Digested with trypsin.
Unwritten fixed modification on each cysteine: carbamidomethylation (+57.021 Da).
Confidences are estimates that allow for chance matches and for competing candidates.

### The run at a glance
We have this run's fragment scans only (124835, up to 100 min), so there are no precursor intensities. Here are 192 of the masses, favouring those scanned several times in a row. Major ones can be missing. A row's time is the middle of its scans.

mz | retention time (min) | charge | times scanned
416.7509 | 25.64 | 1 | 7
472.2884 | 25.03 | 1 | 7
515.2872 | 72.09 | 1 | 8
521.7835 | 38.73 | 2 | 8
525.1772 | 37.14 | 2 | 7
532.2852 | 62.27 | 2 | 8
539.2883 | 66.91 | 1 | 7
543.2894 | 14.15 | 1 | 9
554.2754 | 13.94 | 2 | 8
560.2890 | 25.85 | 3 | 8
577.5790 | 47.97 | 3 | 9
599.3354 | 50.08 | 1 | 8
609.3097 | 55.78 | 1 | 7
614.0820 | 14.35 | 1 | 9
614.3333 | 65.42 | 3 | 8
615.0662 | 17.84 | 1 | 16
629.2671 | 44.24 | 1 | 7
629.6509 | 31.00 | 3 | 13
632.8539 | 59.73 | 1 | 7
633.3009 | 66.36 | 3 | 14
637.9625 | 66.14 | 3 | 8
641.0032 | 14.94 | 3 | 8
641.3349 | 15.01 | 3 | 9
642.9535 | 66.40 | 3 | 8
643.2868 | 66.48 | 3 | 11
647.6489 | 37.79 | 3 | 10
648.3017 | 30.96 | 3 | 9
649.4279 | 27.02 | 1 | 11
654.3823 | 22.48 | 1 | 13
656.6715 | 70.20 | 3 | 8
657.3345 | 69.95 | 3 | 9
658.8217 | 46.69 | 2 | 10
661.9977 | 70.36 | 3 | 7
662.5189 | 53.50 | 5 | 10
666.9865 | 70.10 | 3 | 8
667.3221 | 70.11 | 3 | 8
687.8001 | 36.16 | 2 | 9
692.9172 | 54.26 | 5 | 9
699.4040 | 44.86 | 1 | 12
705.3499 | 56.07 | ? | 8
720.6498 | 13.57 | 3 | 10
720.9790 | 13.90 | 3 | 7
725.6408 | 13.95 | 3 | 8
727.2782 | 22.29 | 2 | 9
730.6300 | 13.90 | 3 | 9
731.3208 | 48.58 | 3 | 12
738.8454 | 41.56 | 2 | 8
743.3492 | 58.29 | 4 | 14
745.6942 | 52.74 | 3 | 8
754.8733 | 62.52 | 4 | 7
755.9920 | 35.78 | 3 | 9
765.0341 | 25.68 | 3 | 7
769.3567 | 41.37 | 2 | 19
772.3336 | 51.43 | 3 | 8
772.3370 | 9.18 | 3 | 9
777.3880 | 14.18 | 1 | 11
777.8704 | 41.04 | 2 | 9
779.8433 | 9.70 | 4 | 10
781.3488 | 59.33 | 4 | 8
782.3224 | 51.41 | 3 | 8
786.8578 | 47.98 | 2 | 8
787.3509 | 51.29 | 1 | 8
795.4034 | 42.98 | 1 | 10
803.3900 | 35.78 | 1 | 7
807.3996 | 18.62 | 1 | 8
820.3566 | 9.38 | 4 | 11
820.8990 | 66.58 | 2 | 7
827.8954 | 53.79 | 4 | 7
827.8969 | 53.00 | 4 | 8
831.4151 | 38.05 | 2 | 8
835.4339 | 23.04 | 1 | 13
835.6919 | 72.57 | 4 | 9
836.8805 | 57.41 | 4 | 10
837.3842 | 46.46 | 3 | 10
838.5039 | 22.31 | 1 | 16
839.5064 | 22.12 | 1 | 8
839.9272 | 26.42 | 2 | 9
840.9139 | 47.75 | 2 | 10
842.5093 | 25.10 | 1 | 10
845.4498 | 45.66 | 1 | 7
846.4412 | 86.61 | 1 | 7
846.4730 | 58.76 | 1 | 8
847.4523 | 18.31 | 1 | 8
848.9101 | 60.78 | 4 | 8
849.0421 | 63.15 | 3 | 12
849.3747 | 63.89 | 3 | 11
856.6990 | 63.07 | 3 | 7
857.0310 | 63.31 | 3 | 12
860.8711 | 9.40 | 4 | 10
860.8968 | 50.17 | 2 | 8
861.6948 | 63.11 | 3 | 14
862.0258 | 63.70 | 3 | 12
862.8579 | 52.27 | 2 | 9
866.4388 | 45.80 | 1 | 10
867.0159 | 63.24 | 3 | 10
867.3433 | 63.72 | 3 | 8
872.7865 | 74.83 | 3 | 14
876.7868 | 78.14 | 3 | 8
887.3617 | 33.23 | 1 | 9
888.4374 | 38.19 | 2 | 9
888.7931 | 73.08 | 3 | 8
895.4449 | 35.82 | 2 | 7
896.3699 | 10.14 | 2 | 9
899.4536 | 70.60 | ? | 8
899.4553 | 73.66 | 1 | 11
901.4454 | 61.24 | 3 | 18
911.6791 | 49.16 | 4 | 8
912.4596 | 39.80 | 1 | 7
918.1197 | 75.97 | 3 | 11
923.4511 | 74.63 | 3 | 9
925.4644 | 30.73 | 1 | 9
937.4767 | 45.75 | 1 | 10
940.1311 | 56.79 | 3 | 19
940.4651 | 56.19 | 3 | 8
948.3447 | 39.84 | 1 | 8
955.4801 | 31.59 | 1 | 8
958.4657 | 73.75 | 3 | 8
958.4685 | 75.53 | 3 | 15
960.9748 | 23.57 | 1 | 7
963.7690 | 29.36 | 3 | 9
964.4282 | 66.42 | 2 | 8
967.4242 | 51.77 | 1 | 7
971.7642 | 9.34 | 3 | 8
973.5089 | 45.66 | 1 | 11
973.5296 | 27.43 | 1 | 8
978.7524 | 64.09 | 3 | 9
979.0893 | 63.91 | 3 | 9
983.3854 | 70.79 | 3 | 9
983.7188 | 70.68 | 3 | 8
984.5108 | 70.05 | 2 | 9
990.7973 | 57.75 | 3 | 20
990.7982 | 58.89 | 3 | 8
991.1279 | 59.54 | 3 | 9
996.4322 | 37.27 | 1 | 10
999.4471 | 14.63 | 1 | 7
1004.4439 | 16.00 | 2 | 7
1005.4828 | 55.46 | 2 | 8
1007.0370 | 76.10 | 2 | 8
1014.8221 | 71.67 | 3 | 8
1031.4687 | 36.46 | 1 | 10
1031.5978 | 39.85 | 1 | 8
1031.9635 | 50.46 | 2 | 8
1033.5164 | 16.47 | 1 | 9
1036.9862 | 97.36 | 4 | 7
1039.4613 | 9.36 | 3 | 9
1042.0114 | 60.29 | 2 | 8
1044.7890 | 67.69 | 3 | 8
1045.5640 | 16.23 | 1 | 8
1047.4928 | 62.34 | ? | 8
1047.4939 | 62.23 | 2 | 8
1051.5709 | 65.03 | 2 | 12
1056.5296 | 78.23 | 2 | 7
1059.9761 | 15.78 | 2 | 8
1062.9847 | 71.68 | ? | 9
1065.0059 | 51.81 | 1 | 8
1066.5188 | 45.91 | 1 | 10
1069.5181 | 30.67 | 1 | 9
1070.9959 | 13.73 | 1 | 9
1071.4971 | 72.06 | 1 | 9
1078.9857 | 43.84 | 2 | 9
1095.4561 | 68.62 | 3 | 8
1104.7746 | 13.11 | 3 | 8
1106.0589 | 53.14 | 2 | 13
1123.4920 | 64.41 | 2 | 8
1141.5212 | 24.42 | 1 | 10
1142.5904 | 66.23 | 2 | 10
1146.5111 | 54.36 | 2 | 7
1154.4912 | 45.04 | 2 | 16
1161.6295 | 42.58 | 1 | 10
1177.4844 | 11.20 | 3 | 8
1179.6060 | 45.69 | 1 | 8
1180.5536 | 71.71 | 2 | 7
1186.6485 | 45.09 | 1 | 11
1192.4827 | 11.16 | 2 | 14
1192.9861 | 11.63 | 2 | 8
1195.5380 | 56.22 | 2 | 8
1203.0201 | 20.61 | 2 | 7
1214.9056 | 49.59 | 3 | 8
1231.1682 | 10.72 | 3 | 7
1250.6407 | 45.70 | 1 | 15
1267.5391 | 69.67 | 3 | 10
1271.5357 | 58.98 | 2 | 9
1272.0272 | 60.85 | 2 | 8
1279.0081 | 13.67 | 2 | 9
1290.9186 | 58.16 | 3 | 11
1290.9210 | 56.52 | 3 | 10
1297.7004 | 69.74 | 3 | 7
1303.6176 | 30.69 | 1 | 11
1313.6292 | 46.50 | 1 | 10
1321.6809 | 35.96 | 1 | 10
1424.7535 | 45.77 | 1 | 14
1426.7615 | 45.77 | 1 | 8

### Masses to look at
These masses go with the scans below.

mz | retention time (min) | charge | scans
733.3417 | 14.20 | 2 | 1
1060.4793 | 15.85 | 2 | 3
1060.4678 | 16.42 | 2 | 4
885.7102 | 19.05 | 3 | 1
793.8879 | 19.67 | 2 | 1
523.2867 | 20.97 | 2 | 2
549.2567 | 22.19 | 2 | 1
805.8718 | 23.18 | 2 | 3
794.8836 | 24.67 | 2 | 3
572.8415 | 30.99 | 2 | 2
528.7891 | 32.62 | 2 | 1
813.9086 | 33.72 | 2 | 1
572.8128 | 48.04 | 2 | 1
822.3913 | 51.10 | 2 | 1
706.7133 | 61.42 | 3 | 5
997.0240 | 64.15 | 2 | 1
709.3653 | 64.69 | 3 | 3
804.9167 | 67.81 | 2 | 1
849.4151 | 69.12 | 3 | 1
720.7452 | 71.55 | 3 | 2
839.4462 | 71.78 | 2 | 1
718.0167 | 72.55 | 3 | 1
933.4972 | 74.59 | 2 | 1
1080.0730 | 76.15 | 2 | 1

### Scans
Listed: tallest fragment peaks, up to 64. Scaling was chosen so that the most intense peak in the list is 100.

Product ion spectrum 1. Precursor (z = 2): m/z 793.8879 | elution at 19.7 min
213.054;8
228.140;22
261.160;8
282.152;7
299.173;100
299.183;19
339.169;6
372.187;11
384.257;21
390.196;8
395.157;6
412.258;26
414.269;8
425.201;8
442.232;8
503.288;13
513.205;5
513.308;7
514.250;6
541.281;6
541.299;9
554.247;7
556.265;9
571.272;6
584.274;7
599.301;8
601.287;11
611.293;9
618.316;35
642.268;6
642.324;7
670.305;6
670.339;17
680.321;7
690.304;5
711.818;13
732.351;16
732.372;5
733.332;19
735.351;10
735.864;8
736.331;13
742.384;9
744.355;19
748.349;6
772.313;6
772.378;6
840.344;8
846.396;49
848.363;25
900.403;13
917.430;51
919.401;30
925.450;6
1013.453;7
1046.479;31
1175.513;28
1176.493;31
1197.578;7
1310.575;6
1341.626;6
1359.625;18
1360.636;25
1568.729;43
Match: VQALEEANNDLENK [99%]
Fragment annotation: 261.160 -> y2, 299.173 -> b3, 372.187 -> y3-H2O, 390.196 -> y3, 412.258 -> b4, 442.232 -> internal-QALE, 503.288 -> y4, 513.308 -> a5, 541.299 -> b5, 601.287 -> y5-NH3, 618.316 -> y5, 670.339 -> b6, 680.321 -> y12(2+), 732.351 -> y6, 735.351 -> y13-H2O(2+), 744.355 -> y13(2+), 846.396 -> y7, 900.403 -> y8-NH3, 917.430 -> y8, 1046.479 -> y9, 1175.513 -> y10, 1197.578 -> b11, 1341.626 -> y12-H2O, 1359.625 -> y12, 1360.636 -> y12 M+1

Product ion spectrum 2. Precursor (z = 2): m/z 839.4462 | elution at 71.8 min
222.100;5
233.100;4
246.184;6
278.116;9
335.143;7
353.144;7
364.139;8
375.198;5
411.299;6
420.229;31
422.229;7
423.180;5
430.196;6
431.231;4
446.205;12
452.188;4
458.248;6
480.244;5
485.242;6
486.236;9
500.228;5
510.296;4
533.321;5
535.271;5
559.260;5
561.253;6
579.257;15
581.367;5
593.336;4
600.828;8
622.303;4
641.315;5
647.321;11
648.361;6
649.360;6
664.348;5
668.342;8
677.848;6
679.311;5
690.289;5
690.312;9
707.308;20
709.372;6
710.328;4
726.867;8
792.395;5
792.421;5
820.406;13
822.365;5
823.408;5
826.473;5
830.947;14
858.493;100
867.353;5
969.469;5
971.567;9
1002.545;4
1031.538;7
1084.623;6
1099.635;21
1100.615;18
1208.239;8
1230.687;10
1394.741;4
Match: GGLGYMQIPILADTTK [90%]
Fragment annotation: 535.271 -> y5, 561.253 -> b6-H2O, 579.257 -> b6, 648.361 -> y6, 690.289 -> b7-NH3, 707.308 -> b7, 820.406 -> b8, 830.947 -> precursor-NH3(2+), 858.493 -> y8, 971.567 -> y9, 1099.635 -> y10, 1230.687 -> y11

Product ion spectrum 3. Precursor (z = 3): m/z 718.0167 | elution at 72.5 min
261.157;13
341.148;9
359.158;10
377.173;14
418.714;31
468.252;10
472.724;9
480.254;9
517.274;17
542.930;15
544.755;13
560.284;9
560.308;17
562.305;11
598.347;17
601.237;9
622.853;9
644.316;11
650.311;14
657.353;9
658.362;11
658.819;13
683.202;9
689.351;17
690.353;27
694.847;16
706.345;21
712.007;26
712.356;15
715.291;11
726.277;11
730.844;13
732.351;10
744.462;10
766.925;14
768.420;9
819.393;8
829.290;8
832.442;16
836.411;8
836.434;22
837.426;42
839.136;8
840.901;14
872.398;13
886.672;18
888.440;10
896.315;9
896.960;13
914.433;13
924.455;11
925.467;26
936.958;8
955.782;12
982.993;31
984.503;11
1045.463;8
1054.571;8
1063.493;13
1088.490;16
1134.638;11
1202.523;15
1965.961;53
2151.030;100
Match: GEDGEMVKLENLFEALN(deam)NK isolated at M+1 [70%]
Fragment annotation: 261.157 -> y2, 359.158 -> y3-NH3, 418.714 -> y7(2+), 544.755 -> b10(2+), 560.308 -> y5, 689.351 -> y6, 690.353 -> y6 M+1, 712.007 -> precursor-NH3(3+), 766.925 -> y13(2+), 819.393 -> y7-NH3, 832.442 -> y14(2+), 836.411 -> y7, 888.440 -> b16(2+), 896.960 -> y15(2+), 925.467 -> y16(2+), 936.958 -> b17-H2O(2+), 982.993 -> y17(2+), 1088.490 -> b10, 1202.523 -> b11, 2151.030 -> precursor

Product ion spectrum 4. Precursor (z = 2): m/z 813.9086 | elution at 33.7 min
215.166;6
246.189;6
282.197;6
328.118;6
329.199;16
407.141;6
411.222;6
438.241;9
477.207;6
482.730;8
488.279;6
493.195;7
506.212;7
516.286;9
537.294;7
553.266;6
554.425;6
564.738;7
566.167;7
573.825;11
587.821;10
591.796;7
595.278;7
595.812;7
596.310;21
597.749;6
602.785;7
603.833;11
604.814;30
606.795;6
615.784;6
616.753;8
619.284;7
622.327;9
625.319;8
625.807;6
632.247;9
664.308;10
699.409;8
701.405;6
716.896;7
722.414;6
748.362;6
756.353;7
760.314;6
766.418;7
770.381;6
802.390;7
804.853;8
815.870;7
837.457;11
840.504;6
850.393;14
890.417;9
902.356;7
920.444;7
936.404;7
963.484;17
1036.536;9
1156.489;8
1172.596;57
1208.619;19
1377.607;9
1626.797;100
Match: no peptide assigned

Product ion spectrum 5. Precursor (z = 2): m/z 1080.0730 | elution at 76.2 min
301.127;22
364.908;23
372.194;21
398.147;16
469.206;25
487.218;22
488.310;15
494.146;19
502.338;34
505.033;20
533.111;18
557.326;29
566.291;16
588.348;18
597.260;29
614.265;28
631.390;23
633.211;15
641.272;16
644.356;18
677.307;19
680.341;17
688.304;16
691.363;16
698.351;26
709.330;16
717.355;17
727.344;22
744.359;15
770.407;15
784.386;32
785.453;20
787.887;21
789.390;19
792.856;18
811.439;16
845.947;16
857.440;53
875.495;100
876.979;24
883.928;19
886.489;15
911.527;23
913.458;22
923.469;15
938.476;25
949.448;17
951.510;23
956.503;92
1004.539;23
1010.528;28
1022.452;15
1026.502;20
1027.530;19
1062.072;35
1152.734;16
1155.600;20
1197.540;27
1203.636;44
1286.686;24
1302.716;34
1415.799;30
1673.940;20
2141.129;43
Match: N(deam)GAGVSGSLLVAQEPFELLTR [85%]
Fragment annotation: 469.206 -> b6-H2O, 487.218 -> b6, 502.338 -> y4, 744.359 -> b9, 857.440 -> b10, 875.495 -> y7, 938.476 -> b11-H2O, 956.503 -> b11, 1004.539 -> y8, 1010.528 -> b12-NH3, 1027.530 -> b12, 1155.600 -> b13, 1203.636 -> y10, 1302.716 -> y11, 1415.799 -> y12

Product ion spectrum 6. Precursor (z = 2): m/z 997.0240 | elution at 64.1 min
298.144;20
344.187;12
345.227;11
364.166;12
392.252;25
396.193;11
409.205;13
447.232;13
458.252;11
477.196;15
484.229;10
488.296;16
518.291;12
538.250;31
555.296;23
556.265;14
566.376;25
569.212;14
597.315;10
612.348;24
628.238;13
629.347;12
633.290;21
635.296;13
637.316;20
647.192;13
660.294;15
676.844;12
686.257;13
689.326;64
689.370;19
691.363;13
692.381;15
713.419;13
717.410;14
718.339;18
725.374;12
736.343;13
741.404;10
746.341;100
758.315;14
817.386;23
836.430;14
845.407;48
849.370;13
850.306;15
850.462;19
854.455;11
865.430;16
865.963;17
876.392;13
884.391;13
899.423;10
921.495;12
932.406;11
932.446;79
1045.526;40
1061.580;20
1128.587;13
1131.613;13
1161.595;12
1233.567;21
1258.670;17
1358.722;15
Match: VYLGSDSLLLSVGNAGGADGK [90%]
Fragment annotation: 635.296 -> b6, 689.326 -> y8, 746.341 -> y9, 845.407 -> y10, 865.963 -> y19(2+), 932.446 -> y11, 1045.526 -> y12, 1061.580 -> b10, 1358.722 -> y15

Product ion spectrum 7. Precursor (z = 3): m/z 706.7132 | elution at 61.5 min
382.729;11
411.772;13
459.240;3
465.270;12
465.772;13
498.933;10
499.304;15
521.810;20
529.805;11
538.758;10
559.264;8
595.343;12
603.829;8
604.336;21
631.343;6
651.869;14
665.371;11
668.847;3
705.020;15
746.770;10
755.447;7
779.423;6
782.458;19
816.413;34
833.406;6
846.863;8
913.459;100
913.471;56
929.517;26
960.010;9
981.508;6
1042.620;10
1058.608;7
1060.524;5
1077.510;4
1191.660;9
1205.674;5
Match: unassigned

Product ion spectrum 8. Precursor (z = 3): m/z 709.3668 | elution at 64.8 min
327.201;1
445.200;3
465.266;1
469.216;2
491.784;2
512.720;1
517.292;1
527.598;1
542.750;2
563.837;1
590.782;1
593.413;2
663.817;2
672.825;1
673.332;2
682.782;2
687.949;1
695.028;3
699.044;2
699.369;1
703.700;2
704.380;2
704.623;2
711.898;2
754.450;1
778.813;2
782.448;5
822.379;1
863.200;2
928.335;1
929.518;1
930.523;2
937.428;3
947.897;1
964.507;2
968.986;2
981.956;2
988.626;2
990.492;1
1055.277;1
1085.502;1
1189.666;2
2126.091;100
Match: RTVAAPSVFIFPPSDEQLK plus an aluminium ion in place of three protons (+23.958 Da), site not determined [40%]
Fragment annotation: 465.266 -> b9(2+), 469.216 -> y8(2+), 517.292 -> y4, 542.750 -> y9(2+), 590.782 -> y10-NH3(2+), 663.817 -> y11-H2O(2+), 672.825 -> y11(2+), 673.332 -> y11(2+) M+1, 703.700 -> precursor-NH3(3+), 782.448 -> b8, 929.518 -> b9, 930.523 -> b9 M+1, 937.428 -> y8, 990.492 -> b18(2+), 1189.666 -> b11, 2126.091 -> precursor

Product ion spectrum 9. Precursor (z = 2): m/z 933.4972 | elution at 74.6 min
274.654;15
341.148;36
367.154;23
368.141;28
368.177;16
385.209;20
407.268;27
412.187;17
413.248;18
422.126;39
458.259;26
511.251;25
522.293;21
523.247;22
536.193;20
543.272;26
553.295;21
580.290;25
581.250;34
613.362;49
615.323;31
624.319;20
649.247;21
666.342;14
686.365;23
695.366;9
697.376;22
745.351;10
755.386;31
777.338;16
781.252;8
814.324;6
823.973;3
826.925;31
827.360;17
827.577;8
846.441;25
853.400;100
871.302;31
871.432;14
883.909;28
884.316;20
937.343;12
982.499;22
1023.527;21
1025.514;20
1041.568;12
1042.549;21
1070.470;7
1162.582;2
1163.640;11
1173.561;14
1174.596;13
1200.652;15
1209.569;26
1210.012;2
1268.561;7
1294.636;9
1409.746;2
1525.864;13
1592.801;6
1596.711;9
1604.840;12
Match: DPGAAVMLADLAQQAGLPK [90%]
Fragment annotation: 341.148 -> b4, 412.187 -> b5, 511.251 -> b6, 613.362 -> y6, 755.386 -> b8, 1023.527 -> y10-NH3, 1525.864 -> y15, 1604.840 -> b17-H2O

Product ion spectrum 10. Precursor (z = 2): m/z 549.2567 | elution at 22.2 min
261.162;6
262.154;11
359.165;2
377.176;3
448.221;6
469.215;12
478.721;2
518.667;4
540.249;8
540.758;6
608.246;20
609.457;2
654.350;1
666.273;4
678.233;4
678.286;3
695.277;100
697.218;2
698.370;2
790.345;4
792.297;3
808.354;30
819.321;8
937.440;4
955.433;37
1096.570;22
Match: AAFLSCADSR [99%]
Fragment annotation: 261.162 -> internal-FL, 262.154 -> y2, 359.165 -> y3-H2O, 377.176 -> y3, 448.221 -> y4, 469.215 -> y8-H2O(2+), 540.249 -> precursor-H2O(2+), 608.246 -> y5, 695.277 -> y6, 790.345 -> y7-H2O, 808.354 -> y7, 955.433 -> y8

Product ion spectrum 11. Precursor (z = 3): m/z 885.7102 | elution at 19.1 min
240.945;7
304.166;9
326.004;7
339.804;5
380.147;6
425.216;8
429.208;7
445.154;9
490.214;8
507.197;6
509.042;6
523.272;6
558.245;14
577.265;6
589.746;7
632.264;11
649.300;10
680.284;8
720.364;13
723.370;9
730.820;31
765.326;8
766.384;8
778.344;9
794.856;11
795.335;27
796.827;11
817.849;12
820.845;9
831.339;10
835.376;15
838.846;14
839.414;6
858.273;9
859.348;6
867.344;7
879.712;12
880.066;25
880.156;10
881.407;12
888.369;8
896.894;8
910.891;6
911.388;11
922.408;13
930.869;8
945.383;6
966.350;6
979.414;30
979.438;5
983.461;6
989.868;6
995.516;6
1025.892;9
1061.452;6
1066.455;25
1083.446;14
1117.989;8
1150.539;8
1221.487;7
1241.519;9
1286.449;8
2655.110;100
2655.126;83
Match: SHISPSR(cit)ESGEEYESGSGSNSWER [35%]
Fragment annotation: 304.166 -> y2, 380.147 -> internal-YES, 425.216 -> b4, 429.208 -> internal-SPSR(cit), 490.214 -> y9(2+), 577.265 -> y4, 589.746 -> y11-NH3(2+), 730.820 -> b13(2+), 766.384 -> b7, 778.344 -> y6, 795.335 -> b14(2+), 835.376 -> y7, 838.846 -> b15(2+), 879.712 -> precursor-H2O(3+), 910.891 -> b17(2+), 911.388 -> b17(2+) M+1, 922.408 -> y8, 930.869 -> b18-NH3(2+), 945.383 -> y17(2+), 979.414 -> y9, 1066.455 -> y10, 1083.446 -> b21(2+), 2655.126 -> precursor

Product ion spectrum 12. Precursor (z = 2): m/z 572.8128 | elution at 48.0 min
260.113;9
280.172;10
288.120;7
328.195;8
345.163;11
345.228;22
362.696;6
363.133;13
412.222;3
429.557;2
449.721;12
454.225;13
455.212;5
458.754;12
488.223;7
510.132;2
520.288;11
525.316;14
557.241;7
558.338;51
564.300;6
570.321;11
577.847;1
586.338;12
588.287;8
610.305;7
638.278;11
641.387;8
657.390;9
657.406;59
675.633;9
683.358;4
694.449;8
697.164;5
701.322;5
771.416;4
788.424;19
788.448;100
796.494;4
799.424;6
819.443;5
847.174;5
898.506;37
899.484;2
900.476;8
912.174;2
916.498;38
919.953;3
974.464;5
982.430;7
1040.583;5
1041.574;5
Match: DLQMVNVGLR [99%]
Fragment annotation: 328.195 -> y3-NH3, 345.163 -> internal-MVN, 345.228 -> y3, 458.754 -> y8(2+), 488.223 -> b4, 558.338 -> y5, 564.300 -> precursor-NH3(2+), 657.406 -> y6, 701.322 -> b6, 771.416 -> y7-NH3, 788.448 -> y7, 899.484 -> y8-NH3, 916.498 -> y8

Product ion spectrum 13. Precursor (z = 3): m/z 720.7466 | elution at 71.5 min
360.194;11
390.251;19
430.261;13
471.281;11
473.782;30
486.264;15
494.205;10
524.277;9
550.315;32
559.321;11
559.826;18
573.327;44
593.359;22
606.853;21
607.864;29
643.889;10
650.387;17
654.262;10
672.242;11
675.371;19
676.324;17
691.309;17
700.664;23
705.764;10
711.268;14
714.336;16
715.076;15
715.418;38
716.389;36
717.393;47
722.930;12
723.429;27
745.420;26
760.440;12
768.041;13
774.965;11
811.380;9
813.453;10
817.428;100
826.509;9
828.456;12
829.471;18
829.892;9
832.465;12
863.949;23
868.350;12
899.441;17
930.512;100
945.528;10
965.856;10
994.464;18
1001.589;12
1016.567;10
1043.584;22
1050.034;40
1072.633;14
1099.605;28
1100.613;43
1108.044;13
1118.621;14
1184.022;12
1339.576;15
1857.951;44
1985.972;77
Match: SAISFKPTLATILTPETLEK [90%]
Fragment annotation: 550.315 -> b11-H2O(2+), 559.321 -> b11(2+), 606.853 -> b12-H2O(2+), 715.076 -> precursor-NH3(3+), 715.418 -> y13(2+), 716.389 -> y6, 722.930 -> b14(2+), 817.428 -> y7, 832.465 -> b8, 930.512 -> y8, 945.528 -> b9, 1001.589 -> y18(2+), 1016.567 -> b10, 1043.584 -> y9, 1099.605 -> b11-H2O, 1100.613 -> b11-NH3

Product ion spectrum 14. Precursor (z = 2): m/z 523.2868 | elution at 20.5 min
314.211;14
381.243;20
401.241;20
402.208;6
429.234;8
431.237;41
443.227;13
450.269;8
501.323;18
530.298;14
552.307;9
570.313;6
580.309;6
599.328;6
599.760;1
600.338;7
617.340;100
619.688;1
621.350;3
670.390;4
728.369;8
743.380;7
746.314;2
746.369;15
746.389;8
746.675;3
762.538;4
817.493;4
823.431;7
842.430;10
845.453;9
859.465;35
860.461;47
Match: SVLESVGAQR [99%]
Fragment annotation: 401.241 -> a4, 429.234 -> b4, 431.237 -> y4, 530.298 -> y5, 599.328 -> y6-H2O, 617.340 -> y6, 728.369 -> y7-H2O, 743.380 -> b8, 746.389 -> y7, 842.430 -> y8-NH3, 859.465 -> y8

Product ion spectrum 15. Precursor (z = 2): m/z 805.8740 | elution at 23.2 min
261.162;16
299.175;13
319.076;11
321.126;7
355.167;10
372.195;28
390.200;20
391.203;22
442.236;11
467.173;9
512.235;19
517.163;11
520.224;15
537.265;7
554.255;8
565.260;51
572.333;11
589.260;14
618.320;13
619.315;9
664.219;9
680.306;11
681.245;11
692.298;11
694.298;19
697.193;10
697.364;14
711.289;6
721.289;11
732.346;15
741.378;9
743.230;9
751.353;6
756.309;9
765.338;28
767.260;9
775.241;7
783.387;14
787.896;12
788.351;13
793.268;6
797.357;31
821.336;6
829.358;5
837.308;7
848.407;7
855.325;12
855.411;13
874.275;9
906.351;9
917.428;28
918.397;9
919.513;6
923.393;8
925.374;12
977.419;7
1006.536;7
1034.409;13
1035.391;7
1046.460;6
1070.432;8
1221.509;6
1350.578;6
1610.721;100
Compared with scan 1, this peptide measures about 23.97 Da heavier. The peaks in common include that scan's b3, y3, y5, y6, y8 and y9. Moved by the same mass, divided by the ion's charge: that scan's b5 to 565.260, b6 to 694.298, y12(2+) to 692.298.
Match: VQALEEANNDLENK and an aluminium ion in place of three protons (+23.958 Da), position not fixed by the fragments [90%]
Fragment annotation: 299.175 -> b3, 372.195 -> y3-H2O, 390.200 -> y3, 467.173 -> internal-ALE(al)E, 537.265 -> a5, 565.260 -> b5, 618.320 -> y5, 692.298 -> y12(2+), 694.298 -> b6, 732.346 -> y6, 765.338 -> b7, 797.357 -> precursor-NH3(2+), 829.358 -> y7-NH3, 917.428 -> y8, 1046.460 -> y9, 1221.509 -> b11, 1350.578 -> b12, 1610.721 -> precursor

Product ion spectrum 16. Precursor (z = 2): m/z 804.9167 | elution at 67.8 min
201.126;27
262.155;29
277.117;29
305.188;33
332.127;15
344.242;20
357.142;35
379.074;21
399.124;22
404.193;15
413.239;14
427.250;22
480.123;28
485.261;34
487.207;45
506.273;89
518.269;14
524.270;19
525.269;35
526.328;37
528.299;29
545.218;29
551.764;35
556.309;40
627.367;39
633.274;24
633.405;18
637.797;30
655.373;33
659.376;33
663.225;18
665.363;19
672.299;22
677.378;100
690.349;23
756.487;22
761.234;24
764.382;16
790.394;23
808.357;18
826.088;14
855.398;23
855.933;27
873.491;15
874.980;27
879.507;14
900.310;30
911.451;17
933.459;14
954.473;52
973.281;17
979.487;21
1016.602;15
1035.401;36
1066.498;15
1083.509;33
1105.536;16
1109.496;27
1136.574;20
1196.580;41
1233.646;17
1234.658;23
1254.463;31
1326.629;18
Match: AVIELEN(deam)YGLPFSR [40%]
Fragment annotation: 262.155 -> y2, 413.239 -> b4, 485.261 -> internal-IELE, 487.207 -> internal-ELEN(deam), 506.273 -> y4, 526.328 -> b5, 655.373 -> b6, 933.459 -> b8, 954.473 -> y8, 1066.498 -> y9-NH3, 1083.509 -> y9, 1196.580 -> y10

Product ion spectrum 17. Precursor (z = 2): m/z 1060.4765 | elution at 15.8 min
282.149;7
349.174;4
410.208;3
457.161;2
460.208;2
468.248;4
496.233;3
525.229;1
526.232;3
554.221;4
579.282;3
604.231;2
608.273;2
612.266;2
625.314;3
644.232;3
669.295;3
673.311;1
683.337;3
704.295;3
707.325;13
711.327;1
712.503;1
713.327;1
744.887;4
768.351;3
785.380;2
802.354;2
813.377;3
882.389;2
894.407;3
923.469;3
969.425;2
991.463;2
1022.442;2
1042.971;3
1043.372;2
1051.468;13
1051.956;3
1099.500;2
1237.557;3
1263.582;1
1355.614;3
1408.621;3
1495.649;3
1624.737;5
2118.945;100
Match: QPLQ(deam)PACPGGGSSNSSSSTGSR [20%] / QPLQPACPGGGSSNSSSSTGSR isolated at M+1 [20%] / Q(deam)PLQPACPGGGSSNSSSSTGSR [15%]
The 1 Da shift has two readings: isotope or deamidation.
Fragment annotation (best match): 468.248 -> b4, 768.351 -> y8, 882.389 -> y9, 969.425 -> y10, 1051.468 -> precursor-H2O(2+), 1051.956 -> precursor-NH3(2+)

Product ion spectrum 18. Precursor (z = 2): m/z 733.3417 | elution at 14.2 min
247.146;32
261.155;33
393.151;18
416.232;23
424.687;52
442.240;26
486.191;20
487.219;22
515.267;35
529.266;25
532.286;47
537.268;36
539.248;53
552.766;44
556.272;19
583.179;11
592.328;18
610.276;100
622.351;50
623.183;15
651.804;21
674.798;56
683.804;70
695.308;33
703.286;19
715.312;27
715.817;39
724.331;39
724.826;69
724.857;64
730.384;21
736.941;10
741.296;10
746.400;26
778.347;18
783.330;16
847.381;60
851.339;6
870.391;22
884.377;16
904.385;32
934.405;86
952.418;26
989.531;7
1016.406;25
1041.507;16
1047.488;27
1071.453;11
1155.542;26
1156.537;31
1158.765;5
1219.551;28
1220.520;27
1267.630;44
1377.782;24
Match: VFN(deam)GLSNM(ox)GSHTGK [98%]
Fragment annotation: 247.146 -> b2, 442.240 -> y4, 529.266 -> y5, 532.286 -> b5, 552.766 -> y11(2+), 610.276 -> y12(2+), 674.798 -> y13-H2O(2+), 683.804 -> y13(2+), 715.312 -> y7-H2O, 724.331 -> precursor-H2O(2+), 724.826 -> precursor-NH3(2+), 847.381 -> y8, 934.405 -> y9, 1047.488 -> y10, 1155.542 -> y12-CH4SO, 1156.537 -> y12-CH4SO M+1, 1219.551 -> y12

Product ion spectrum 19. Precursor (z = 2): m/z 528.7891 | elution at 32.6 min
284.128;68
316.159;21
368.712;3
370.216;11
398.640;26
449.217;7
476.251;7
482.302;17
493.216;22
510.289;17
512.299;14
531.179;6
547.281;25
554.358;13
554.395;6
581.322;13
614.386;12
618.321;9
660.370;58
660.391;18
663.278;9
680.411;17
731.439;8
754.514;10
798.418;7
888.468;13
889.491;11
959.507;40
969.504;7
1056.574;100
Match: PADLLAVDSR [99%]
Fragment annotation: 284.128 -> b3, 476.251 -> y4, 510.289 -> b5, 547.281 -> y5, 581.322 -> b6, 660.370 -> y6, 680.411 -> b7, 888.468 -> y8, 959.507 -> y9

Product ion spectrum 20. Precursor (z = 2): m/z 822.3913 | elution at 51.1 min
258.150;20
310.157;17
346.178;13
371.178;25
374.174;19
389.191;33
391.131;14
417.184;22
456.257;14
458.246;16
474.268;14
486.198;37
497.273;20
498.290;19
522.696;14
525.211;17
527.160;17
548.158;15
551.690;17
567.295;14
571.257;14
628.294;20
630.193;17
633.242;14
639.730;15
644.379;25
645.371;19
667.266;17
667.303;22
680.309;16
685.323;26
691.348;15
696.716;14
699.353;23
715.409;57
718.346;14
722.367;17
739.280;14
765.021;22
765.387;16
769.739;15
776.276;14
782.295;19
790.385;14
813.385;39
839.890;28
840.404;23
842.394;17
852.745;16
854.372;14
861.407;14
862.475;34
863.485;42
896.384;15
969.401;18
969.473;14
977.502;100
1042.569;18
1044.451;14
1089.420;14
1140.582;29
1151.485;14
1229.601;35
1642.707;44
Match: MDGLSYDFAAVQAQK [99%]
Fragment annotation: 258.150 -> y2-NH3, 417.184 -> b4, 456.257 -> y4-H2O, 474.268 -> y4, 486.198 -> b5-H2O, 644.379 -> y6, 667.266 -> b6, 699.353 -> y13(2+), 715.409 -> y7, 782.295 -> b7, 813.385 -> precursor-H2O(2+), 862.475 -> y8, 977.502 -> y9, 1140.582 -> y10

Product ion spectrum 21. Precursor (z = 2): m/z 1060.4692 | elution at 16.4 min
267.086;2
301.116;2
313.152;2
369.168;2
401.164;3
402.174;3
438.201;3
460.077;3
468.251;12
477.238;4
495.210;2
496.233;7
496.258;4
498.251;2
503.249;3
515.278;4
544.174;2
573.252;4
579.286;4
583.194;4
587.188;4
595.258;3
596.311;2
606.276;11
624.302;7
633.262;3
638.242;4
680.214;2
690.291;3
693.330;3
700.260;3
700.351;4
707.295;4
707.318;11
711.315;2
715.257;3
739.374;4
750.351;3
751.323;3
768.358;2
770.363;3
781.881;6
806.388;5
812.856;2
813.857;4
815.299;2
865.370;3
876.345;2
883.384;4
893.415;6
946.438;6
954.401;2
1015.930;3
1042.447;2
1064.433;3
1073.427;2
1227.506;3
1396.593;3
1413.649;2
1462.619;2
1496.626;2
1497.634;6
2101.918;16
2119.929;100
Match: unknown

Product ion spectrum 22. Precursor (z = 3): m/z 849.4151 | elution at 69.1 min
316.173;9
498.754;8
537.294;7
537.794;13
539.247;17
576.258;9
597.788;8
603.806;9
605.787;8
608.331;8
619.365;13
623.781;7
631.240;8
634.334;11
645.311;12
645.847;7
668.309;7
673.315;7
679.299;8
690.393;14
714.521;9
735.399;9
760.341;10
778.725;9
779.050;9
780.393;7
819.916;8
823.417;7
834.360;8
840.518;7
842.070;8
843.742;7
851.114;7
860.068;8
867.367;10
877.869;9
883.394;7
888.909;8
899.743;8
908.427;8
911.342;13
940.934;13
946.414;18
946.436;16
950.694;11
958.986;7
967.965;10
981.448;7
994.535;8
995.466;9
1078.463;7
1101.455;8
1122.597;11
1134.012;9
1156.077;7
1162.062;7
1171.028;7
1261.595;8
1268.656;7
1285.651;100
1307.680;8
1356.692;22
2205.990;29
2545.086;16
Match: INSETQSWMLAPDGPTQAPSFLR [90%]
Fragment annotation: 537.294 -> y10(2+), 619.365 -> y5, 634.334 -> y12-H2O(2+), 673.315 -> b6, 690.393 -> y6, 735.399 -> y14(2+), 760.341 -> b7, 843.742 -> precursor-NH3(3+), 946.436 -> b8, 1261.595 -> b11, 1285.651 -> y12, 1356.692 -> y13

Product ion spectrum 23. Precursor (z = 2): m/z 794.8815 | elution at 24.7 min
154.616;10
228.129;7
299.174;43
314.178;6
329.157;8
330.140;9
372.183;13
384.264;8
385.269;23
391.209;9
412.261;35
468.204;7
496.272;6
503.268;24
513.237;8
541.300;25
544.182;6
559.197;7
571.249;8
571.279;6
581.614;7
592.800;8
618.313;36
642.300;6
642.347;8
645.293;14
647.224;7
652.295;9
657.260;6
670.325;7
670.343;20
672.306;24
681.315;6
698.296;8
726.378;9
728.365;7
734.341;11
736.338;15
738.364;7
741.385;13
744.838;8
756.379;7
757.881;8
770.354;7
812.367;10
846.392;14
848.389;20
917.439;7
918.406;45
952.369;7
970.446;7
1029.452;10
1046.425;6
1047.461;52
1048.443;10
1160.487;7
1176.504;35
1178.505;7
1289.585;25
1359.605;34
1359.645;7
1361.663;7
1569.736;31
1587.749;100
Match: VQALEEANN(deam)DLENK isolated at M+1 [85%]
Fragment annotation: 299.174 -> b3, 372.183 -> y3-H2O, 384.264 -> a4, 412.261 -> b4, 541.300 -> b5, 618.313 -> y5, 642.347 -> a6, 645.293 -> y11(2+), 670.343 -> b6, 672.306 -> y12-NH3(2+), 736.338 -> y13-NH3(2+), 741.385 -> b7, 744.838 -> y13(2+), 918.406 -> y8, 970.446 -> b9, 1029.452 -> y9-H2O, 1047.461 -> y9, 1176.504 -> y10, 1289.585 -> y11, 1587.749 -> precursor

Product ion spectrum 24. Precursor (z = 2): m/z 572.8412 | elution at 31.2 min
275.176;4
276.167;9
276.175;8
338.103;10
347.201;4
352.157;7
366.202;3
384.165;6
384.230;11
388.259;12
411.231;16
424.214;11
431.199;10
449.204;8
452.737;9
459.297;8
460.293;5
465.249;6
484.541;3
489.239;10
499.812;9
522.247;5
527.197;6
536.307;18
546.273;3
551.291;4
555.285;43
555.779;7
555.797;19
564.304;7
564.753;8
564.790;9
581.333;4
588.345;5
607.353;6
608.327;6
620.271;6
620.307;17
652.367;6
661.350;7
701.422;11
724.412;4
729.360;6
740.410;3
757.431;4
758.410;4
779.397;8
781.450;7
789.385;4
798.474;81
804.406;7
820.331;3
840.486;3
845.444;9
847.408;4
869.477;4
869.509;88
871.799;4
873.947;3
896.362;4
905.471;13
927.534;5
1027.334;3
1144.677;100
Match: FKAPLEAVAAK [99%]
Fragment annotation: 276.167 -> b2, 347.201 -> b3, 388.259 -> y4, 459.297 -> y5, 581.333 -> internal-PLEAVA, 588.345 -> y6, 701.422 -> y7, 740.410 -> b7-NH3, 757.431 -> b7, 781.450 -> y8-NH3, 798.474 -> y8, 869.509 -> y9, 927.534 -> b9, 1144.677 -> precursor

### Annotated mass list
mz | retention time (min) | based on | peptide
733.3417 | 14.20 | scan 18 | VFN(deam)GLSNM(ox)GSHTGK
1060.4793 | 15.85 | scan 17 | QPLQ(deam)PACPGGGSSNSSSSTGSR (only a guess)
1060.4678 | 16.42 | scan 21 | not assigned
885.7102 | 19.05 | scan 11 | SHISPSR(cit)ESGEEYESGSGSNSWER (only a guess)
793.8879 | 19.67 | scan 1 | VQALEEANNDLENK
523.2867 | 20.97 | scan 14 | SVLESVGAQR
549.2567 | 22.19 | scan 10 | AAFLSCADSR
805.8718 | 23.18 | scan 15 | VQALEEANNDLENK plus an aluminium ion in place of three protons (+23.958 Da), site not determined
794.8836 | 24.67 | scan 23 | VQALEEANN(deam)DLENK isolated at M+1
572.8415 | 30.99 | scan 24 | FKAPLEAVAAK
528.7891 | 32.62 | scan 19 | PADLLAVDSR
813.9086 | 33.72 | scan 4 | not assigned
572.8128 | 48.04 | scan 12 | DLQMVNVGLR
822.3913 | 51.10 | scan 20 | MDGLSYDFAAVQAQK
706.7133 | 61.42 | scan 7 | not assigned
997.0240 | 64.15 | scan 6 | VYLGSDSLLLSVGNAGGADGK
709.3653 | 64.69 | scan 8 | RTVAAPSVFIFPPSDEQLK and an aluminium ion in place of three protons (+23.958 Da), position not fixed by the fragments (only a guess)
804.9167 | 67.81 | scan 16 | AVIELEN(deam)YGLPFSR (only a guess)
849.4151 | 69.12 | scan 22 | INSETQSWMLAPDGPTQAPSFLR
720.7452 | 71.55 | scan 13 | SAISFKPTLATILTPETLEK
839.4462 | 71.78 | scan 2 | GGLGYMQIPILADTTK
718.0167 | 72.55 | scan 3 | GEDGEMVKLENLFEALN(deam)NK isolated at M+1 (uncertain)
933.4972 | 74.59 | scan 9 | DPGAAVMLADLAQQAGLPK
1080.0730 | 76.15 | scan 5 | N(deam)GAGVSGSLLVAQEPFELLTR